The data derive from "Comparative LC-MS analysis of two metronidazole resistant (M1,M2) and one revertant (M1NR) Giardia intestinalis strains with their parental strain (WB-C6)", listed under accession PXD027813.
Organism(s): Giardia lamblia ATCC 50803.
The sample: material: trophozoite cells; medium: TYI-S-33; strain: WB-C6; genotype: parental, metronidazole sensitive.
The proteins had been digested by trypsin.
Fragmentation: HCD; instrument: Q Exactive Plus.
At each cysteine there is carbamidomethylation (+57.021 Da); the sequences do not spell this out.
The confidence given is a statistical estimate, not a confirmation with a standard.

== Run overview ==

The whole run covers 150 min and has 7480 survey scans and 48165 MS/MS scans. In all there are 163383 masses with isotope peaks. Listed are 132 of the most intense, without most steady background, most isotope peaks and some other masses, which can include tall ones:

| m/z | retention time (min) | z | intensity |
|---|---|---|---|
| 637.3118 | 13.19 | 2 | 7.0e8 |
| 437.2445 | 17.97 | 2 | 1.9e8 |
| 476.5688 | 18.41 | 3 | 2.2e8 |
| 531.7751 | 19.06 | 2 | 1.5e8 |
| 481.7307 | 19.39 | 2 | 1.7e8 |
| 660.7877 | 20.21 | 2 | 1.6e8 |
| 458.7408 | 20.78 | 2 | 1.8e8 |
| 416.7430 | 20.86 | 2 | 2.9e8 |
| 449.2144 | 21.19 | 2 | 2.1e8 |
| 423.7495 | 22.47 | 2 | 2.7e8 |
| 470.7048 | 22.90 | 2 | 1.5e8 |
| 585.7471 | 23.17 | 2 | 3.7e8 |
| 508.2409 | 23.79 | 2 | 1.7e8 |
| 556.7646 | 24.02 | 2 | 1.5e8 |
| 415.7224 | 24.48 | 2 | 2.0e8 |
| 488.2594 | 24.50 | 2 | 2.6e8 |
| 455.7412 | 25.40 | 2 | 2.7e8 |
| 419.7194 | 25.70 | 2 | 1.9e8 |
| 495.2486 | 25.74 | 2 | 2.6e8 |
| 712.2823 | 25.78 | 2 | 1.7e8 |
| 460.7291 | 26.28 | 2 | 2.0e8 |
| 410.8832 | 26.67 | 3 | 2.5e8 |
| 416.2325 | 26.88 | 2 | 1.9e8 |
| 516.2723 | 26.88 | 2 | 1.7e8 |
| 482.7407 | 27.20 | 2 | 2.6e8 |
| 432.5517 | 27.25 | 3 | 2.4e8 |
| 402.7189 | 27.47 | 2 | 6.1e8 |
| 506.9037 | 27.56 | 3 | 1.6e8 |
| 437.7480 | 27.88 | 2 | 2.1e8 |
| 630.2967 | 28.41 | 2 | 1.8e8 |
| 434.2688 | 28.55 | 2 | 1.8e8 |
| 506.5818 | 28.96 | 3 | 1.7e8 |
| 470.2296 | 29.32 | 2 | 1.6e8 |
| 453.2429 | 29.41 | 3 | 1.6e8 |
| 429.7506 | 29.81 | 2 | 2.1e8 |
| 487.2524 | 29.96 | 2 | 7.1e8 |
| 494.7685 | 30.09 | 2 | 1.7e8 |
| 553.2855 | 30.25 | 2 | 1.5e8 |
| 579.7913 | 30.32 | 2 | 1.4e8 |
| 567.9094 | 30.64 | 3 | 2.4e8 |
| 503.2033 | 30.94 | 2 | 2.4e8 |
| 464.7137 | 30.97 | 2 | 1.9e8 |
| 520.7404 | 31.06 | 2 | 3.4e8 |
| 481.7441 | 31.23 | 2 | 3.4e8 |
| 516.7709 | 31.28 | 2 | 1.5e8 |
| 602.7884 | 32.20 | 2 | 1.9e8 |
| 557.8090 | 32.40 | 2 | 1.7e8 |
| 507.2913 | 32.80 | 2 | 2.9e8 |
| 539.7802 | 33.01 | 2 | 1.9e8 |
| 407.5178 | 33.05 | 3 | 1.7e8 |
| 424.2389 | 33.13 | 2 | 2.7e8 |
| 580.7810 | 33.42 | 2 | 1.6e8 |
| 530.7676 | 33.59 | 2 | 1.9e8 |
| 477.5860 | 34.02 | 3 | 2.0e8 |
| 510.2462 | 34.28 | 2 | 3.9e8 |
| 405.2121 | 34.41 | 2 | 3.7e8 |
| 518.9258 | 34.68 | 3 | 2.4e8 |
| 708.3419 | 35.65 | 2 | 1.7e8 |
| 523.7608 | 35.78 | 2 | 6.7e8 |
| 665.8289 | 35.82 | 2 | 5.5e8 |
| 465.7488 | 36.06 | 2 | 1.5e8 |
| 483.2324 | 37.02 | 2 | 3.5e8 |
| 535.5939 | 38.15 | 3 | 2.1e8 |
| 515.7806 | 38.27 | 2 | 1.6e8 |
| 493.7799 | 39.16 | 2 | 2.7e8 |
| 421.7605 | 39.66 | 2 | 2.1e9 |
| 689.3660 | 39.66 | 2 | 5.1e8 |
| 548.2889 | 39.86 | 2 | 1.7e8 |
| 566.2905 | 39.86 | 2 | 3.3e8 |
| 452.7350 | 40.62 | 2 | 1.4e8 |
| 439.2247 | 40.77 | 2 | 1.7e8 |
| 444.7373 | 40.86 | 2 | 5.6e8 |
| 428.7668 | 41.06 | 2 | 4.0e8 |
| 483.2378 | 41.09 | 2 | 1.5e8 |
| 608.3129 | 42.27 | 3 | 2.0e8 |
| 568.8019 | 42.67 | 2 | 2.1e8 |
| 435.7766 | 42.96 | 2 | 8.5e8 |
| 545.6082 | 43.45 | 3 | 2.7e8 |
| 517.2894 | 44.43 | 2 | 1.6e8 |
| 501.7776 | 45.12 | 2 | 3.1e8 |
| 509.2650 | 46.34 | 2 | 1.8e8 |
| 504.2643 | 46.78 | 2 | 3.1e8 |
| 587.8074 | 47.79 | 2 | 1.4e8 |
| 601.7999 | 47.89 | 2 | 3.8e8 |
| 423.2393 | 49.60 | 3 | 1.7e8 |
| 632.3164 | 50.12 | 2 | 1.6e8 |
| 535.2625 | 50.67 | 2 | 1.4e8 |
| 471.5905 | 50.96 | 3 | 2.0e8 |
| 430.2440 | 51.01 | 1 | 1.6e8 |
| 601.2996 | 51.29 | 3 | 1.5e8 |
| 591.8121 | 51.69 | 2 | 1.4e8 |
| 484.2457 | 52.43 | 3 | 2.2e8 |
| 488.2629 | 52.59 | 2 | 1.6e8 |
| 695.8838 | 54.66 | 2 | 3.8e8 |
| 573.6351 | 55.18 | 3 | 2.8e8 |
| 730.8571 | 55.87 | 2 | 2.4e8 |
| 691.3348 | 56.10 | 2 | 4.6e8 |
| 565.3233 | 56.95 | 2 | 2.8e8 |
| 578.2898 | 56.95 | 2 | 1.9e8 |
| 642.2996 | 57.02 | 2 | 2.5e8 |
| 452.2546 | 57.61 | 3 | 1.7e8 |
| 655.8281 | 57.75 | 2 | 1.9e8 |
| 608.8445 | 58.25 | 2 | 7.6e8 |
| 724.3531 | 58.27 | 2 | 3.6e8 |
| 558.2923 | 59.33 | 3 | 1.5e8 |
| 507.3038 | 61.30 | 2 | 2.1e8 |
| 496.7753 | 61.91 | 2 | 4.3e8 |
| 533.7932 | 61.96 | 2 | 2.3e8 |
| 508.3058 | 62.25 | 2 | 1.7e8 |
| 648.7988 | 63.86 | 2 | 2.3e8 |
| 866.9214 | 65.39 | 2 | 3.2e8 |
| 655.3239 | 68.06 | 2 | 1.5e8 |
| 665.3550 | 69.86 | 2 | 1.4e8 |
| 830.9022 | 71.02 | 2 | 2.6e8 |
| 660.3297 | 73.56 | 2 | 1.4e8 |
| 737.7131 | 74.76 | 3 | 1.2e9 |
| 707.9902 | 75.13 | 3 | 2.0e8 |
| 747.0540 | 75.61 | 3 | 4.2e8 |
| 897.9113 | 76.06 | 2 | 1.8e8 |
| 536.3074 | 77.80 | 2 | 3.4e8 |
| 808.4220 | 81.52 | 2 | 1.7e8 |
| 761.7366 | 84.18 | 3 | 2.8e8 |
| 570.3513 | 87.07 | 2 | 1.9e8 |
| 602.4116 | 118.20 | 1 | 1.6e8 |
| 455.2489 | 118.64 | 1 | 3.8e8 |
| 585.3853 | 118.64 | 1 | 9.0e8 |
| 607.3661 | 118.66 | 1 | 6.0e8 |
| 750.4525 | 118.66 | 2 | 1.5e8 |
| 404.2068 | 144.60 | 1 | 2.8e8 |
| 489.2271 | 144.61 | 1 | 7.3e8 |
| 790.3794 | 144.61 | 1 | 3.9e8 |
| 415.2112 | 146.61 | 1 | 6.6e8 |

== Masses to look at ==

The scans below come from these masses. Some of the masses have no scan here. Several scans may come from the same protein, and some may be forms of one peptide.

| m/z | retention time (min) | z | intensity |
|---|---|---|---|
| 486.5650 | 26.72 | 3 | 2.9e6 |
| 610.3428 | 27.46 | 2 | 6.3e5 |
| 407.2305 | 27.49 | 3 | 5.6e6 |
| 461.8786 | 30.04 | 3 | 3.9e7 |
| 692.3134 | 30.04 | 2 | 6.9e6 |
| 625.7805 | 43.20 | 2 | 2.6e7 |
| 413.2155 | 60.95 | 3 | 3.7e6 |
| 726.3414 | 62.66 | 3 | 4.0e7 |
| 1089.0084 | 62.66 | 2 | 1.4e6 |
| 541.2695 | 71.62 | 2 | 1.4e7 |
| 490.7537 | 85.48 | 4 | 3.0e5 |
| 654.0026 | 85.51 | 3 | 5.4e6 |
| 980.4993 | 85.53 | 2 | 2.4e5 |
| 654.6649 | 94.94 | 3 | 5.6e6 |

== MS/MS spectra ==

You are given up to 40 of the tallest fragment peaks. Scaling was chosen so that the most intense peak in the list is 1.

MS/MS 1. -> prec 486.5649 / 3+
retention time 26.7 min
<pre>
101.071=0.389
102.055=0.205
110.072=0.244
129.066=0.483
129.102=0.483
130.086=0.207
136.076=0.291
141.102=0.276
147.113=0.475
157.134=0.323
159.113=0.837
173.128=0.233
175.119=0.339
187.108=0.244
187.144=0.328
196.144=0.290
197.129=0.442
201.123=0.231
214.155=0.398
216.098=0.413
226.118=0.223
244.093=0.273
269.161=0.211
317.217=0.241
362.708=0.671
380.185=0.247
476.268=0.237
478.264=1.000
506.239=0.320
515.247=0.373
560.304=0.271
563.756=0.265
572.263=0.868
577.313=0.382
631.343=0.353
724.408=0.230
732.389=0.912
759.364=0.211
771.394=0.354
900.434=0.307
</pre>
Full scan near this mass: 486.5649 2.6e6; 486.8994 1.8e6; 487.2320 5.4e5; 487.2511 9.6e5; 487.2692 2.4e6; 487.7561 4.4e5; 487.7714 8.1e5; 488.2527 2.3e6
Best candidate: AGSVNEEGHTGLMR
Estimated confidence: 0.99
Peak identities: {"y1": 175.119, "y4": 476.268, "y5": 577.313, "y7": 771.394, "y8": 900.434, "y9^2": 515.247, "y10^2": 572.263, "b2": 129.066, "b3": 216.098, "y9-18^2": 506.239, "y10-17^2": 563.756, "a2": 101.071, "immonium E": 102.055, "immonium H": 110.072}

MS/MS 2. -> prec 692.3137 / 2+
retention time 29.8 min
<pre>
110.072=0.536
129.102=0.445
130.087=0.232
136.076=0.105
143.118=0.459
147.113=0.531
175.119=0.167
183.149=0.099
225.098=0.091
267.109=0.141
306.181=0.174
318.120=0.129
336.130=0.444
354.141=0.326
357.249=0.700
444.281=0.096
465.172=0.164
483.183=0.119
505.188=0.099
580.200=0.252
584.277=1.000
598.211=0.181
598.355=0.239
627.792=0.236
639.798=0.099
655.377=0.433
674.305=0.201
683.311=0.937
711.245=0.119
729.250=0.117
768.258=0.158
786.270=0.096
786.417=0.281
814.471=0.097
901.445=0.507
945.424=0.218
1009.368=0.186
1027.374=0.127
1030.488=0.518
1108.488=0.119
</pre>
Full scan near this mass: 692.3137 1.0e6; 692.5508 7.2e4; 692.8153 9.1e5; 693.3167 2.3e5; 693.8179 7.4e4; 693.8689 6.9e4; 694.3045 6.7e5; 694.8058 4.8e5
Best candidate: ESHEDMGPGSPLK
Estimated confidence: 0.99
Peak identities: {"y1": 147.113, "y3": 357.249, "y4": 444.281, "y6": 598.355, "y7": 655.377, "y8": 786.417, "y9": 901.445, "y10": 1030.488, "y11^2": 584.277, "y12^2": 627.792, "b3": 354.141, "b4": 483.183, "b5": 598.211, "b6": 729.250, "b7": 786.270, "b10": 1027.374, "y1-18": 129.102, "y1-17": 130.087, "b3-18": 336.130, "b4-18": 465.172, "b5-18": 580.200, "b6-18": 711.245, "b7-18": 768.258, "b10-18": 1009.368, "b10-18^2": 505.188, "prec-18^2": 683.311, "int(SH)": 225.098, "int(HE)": 267.109, "immonium H": 110.072}

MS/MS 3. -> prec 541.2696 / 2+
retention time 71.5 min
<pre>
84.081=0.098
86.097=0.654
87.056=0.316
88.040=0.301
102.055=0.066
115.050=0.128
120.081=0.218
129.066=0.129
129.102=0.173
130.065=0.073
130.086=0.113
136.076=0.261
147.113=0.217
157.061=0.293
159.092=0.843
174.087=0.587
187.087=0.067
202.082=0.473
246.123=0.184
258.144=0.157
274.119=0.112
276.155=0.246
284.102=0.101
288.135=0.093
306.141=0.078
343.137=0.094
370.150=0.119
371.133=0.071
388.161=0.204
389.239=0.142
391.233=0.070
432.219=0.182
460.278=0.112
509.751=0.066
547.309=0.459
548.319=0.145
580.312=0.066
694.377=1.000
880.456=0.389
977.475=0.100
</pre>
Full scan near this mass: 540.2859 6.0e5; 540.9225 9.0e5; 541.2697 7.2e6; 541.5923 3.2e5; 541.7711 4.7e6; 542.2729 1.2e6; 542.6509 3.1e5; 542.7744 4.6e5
Best candidate: NSWFSAIEK
Estimated confidence: 0.99
Peak identities: {"y1": 147.113, "y2": 276.155, "y3": 389.239, "y4": 460.278, "y5": 547.309, "y6": 694.377, "y7": 880.456, "b2": 202.082, "b3": 388.161, "y1-18": 129.102, "y1-17": 130.086, "y2-18": 258.144, "y7-17^2": 432.219, "b3-18": 370.150, "b3-17": 371.133, "a1": 87.056, "a2": 174.087, "int(SW-28)": 246.123, "int(SW)": 274.119, "immonium K-17": 84.081, "immonium L/I": 86.097, "immonium E": 102.055, "immonium F": 120.081, "immonium W": 159.092}

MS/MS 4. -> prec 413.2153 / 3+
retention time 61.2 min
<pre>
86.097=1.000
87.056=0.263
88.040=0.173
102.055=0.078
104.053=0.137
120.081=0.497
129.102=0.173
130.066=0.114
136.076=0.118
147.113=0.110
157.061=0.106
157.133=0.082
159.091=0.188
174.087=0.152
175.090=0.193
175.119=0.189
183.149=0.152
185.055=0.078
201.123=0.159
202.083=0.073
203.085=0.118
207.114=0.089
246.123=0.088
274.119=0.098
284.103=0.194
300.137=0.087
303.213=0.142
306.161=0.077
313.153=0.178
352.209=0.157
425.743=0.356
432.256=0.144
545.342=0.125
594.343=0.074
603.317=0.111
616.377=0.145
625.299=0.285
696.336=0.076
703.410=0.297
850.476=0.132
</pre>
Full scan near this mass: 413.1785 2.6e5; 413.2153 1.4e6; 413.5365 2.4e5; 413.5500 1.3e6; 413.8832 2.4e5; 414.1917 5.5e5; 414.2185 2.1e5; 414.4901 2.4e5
Compared with scan 3, this peptide measures about 156.10 Da heavier. The peaks in common include scan 3's b2. Moved by the same mass: that scan's y1 to 303.213 (y2 here), y2 to 432.256 (y3 here), y3 to 545.342 (y4 here), y4 to 616.377 (y5 here), y5 to 703.410 (y6 here).
Best candidate: NSWFSAIEKR
Estimated confidence: 0.99
Peak identities: {"y1": 175.119, "y2": 303.213, "y3": 432.256, "y4": 545.342, "y5": 616.377, "y6": 703.410, "y6^2": 352.209, "y7": 850.476, "y7^2": 425.743, "b2": 202.083, "b2-17": 185.055, "a1": 87.056, "a2": 174.087, "int(SW-28)": 246.123, "int(SW)": 274.119, "immonium L/I": 86.097, "immonium E": 102.055, "immonium F": 120.081, "immonium W": 159.091}

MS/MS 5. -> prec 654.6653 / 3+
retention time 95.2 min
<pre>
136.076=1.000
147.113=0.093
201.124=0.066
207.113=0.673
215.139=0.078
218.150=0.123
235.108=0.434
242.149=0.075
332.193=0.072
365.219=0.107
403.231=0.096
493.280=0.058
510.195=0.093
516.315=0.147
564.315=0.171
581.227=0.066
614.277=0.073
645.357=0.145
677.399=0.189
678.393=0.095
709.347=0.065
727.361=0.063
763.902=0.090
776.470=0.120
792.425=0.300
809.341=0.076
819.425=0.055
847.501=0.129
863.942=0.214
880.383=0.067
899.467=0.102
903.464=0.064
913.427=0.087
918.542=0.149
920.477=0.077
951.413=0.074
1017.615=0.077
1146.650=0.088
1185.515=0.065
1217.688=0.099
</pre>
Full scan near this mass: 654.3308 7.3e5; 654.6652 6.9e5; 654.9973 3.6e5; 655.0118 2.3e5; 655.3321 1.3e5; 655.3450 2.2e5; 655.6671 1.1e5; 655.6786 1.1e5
Best candidate: YAAEN[+0.9840]GHAEVAAVLAQFAK via the M+1 peak
Estimated confidence: 0.90
Peak identities: {"y1": 147.113, "y2": 218.150, "y3": 365.219, "y4": 493.280, "y5": 564.315, "y6": 677.399, "y7": 776.470, "y8": 847.501, "y9": 918.542, "y10": 1017.615, "y11": 1146.650, "y12": 1217.688, "y15^2": 763.902, "y17^2": 863.942, "y18^2": 899.467, "b2": 235.108, "b12": 1185.515, "y2-17": 201.124, "y16-18^2": 819.425, "a2": 207.113, "int(VAA)": 242.149, "immonium Y": 136.076}

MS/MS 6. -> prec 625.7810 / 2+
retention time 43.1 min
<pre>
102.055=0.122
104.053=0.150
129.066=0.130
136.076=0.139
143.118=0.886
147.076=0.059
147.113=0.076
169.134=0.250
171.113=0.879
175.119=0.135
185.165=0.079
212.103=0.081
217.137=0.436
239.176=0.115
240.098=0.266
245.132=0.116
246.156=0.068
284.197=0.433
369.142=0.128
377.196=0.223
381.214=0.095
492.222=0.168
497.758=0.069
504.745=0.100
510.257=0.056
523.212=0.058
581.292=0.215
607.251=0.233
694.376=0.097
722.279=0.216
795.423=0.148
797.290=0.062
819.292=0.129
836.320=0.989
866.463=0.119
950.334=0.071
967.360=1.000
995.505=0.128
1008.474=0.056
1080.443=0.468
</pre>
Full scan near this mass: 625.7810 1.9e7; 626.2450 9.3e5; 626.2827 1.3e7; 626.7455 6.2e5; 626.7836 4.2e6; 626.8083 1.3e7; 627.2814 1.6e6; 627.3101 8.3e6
Best candidate: AVIMNDDDMAR
Estimated confidence: 0.99
Peak identities: {"y1": 175.119, "y2": 246.156, "y3": 377.196, "y4": 492.222, "y5": 607.251, "y6": 722.279, "y7": 836.320, "y8": 967.360, "y9": 1080.443, "b2": 171.113, "b3": 284.197, "y7-17": 819.292, "y8-17": 950.334, "a2": 143.118, "int(IM-28)": 217.137, "int(IM)": 245.132, "immonium M": 104.053}

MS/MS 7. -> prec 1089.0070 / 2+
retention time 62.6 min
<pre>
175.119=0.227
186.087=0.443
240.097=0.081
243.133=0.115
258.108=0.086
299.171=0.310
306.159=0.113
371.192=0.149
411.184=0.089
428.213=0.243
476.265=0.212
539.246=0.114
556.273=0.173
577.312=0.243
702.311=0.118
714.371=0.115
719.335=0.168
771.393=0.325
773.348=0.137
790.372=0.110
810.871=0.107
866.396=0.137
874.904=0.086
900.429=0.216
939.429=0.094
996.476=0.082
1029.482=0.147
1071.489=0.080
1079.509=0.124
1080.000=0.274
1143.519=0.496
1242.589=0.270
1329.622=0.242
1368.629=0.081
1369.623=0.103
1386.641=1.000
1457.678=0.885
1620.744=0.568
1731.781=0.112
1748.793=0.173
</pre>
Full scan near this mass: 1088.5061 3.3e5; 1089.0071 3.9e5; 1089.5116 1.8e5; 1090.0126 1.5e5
Best candidate: ANLEQYAGSVNEEGHTGLMR via the M+1 peak
Estimated confidence: 0.99
Peak identities: {"y1": 175.119, "y2": 306.159, "y4": 476.265, "y5": 577.312, "y6": 714.371, "y7": 771.393, "y8": 900.429, "y9": 1029.482, "y10": 1143.519, "y11": 1242.589, "y12": 1329.622, "y13": 1386.641, "y14": 1457.678, "y15": 1620.744, "y15^2": 810.871, "y16": 1748.793, "y16^2": 874.904, "y17^2": 939.429, "b2": 186.087, "b3": 299.171, "b4": 428.213, "b5": 556.273, "b6": 719.335, "b7": 790.372, "y13-18": 1368.629, "y13-17": 1369.623, "y16-17": 1731.781, "y16-17^2": 866.396, "b4-17": 411.184, "b5-17": 539.246, "b6-17": 702.311, "b7-17": 773.348, "prec-18^2": 1079.509, "prec-17^2": 1080.000, "int(EQ-18)": 240.097, "int(LE)": 243.133, "int(EQ)": 258.108, "int(LEQ)": 371.192}

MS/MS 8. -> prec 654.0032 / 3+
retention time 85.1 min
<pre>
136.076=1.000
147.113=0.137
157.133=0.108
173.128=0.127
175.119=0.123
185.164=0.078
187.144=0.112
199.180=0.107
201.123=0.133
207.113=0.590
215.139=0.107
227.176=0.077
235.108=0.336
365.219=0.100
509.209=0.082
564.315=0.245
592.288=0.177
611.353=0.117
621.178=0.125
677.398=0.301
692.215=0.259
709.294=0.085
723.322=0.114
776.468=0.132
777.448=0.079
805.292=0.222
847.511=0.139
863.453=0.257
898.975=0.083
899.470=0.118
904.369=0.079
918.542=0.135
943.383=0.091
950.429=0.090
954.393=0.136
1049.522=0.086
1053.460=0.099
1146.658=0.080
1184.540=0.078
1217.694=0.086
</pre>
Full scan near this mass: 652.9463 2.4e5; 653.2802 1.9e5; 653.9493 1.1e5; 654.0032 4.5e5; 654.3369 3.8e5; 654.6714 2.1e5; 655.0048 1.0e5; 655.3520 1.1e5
Best candidate: YAAENGHAEVAAVLAQFAK
Estimated confidence: 0.99
Peak identities: {"y1": 147.113, "y3": 365.219, "y5": 564.315, "y6": 677.398, "y7": 776.468, "y8": 847.511, "y9": 918.542, "y11": 1146.658, "y12": 1217.694, "y17^2": 863.453, "y18^2": 898.975, "b2": 235.108, "b9": 943.383, "b12": 1184.540, "y2-17": 201.123, "a2": 207.113, "immonium Y": 136.076, "y18^2 isotope": 899.470}

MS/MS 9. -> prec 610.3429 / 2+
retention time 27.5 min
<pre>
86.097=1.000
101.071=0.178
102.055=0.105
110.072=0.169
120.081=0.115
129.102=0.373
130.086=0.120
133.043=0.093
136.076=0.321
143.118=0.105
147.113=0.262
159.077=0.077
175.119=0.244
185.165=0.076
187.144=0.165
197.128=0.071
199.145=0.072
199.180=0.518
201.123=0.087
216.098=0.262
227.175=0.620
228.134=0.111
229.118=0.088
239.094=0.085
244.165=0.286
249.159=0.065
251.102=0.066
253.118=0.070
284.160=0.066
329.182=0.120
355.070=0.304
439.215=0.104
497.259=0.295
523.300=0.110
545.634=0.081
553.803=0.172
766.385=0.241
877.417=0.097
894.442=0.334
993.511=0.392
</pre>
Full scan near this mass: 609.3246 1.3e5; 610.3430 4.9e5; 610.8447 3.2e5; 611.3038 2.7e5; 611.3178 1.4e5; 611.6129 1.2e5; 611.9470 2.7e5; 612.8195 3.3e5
Best candidate: ILVQNEYGKR
Estimated confidence: 0.99
Peak identities: {"y1": 175.119, "y4": 523.300, "y6": 766.385, "y7": 894.442, "y8": 993.511, "y8^2": 497.259, "y9^2": 553.803, "b2": 227.175, "y7-17": 877.417, "y7-17^2": 439.215, "a2": 199.180, "int(VQ)": 228.134, "immonium L/I": 86.097, "immonium Q": 101.071, "immonium E": 102.055, "immonium Y": 136.076}

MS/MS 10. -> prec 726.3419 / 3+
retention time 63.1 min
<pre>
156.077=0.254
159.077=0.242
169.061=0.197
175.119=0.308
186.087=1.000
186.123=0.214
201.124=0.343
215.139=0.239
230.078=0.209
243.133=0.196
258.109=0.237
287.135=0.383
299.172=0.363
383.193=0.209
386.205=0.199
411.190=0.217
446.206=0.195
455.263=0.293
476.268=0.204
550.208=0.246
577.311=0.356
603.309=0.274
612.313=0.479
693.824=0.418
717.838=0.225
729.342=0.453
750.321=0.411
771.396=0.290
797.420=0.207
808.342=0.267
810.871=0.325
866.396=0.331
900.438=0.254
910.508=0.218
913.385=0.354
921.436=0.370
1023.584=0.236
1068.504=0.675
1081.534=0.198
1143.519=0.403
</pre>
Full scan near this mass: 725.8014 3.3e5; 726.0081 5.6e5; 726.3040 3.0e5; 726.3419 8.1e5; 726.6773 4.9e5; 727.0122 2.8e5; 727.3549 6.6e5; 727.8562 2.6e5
Best candidate: ANLEQYAGSVNEEGHTGLMR via the M+1 peak
Estimated confidence: 0.99
Peak identities: {"y1": 175.119, "y4": 476.268, "y5": 577.311, "y7": 771.396, "y7^2": 386.205, "y8": 900.438, "y10": 1143.519, "y13^2": 693.824, "y14^2": 729.342, "y15^2": 810.871, "b2": 186.087, "b3": 299.172, "y16-17^2": 866.396, "b2-17": 169.061, "b4-17": 411.190, "int(TG)": 159.077, "int(LE-28)": 215.139, "int(LE)": 243.133, "int(EQ)": 258.109}

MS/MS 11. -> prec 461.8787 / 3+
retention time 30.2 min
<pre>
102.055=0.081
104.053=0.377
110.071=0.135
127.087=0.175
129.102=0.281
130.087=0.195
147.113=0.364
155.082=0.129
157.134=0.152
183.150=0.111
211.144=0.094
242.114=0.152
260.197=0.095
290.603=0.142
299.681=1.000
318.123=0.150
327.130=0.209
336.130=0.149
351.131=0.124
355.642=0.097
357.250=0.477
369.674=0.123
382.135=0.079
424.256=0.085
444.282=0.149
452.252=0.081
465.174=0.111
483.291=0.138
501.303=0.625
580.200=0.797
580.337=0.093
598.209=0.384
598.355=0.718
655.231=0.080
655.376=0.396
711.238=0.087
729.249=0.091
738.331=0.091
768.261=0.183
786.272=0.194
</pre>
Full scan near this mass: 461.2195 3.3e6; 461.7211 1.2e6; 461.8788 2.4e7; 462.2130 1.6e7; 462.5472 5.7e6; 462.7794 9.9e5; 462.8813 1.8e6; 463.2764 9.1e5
Same neutral mass as scan 2, at another charge and at about the same time. Shared peaks include that scan's b5, b6, b7, y1, y3, y4, y6 and y7.
Best candidate: ESHEDMGPGSPLK
Estimated confidence: 0.99
Peak identities: {"y1": 147.113, "y2": 260.197, "y3": 357.250, "y4": 444.282, "y5": 501.303, "y6": 598.355, "y6^2": 299.681, "y7": 655.376, "b5": 598.209, "b6": 729.249, "b7": 786.272, "y1-18": 129.102, "y1-17": 130.087, "y5-18": 483.291, "b3-18": 336.130, "b4-18": 465.174, "b5-18": 580.200, "b5-18^2": 290.603, "b6-18": 711.238, "b7-18": 768.261, "a1": 102.055, "int(GP-28)": 127.087, "int(GP)": 155.082, "int(PL-28)": 183.150, "int(PL)": 211.144, "int(PGS)": 242.114, "int(HED)": 382.135, "int(PGSPL)": 452.252, "immonium M": 104.053, "immonium H": 110.071}

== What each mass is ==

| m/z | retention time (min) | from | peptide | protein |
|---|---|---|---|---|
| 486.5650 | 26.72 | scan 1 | AGSVNEEGHTGLMR | Ankyrin repeat protein 1 (A8BXV9) |
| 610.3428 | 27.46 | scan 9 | ILVQNEYGKR | Ankyrin repeat protein 1 (A8BXV9) |
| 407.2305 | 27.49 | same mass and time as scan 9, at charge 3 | ILVQNEYGKR | Ankyrin repeat protein 1 (A8BXV9) |
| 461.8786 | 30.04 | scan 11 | ESHEDMGPGSPLK | Ankyrin repeat protein 1 (A8BXV9) |
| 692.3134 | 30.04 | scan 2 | ESHEDMGPGSPLK | Ankyrin repeat protein 1 (A8BXV9) |
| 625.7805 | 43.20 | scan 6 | AVIMNDDDMAR | Ankyrin repeat protein 1 (A8BXV9) |
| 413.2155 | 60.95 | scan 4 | NSWFSAIEKR | Ankyrin repeat protein 1 (A8BXV9) |
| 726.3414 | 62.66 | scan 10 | ANLEQYAGSVNEEGHTGLMR via the M+1 peak | Ankyrin repeat protein 1 (A8BXV9) |
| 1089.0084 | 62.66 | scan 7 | ANLEQYAGSVNEEGHTGLMR via the M+1 peak | Ankyrin repeat protein 1 (A8BXV9) |
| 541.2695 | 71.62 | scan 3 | NSWFSAIEK | Ankyrin repeat protein 1 (A8BXV9) |
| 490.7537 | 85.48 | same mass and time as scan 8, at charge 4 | YAAENGHAEVAAVLAQFAK | Ankyrin repeat protein 1 (A8BXV9) |
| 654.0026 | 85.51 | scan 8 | YAAENGHAEVAAVLAQFAK | Ankyrin repeat protein 1 (A8BXV9) |
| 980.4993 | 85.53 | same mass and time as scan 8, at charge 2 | YAAENGHAEVAAVLAQFAK | Ankyrin repeat protein 1 (A8BXV9) |
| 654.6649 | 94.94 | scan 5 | YAAEN[+0.9840]GHAEVAAVLAQFAK via the M+1 peak | Ankyrin repeat protein 1 (A8BXV9) |

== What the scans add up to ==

- Scans 1, 2, 3, 4, 5, 6, 7, 8, 9, 10 and 11: 8 peptides of Ankyrin repeat protein 1 (GL50803_009030, A8BXV9). These scans cover residues 8-17, 24-64 and 154-185 of its 330 residues.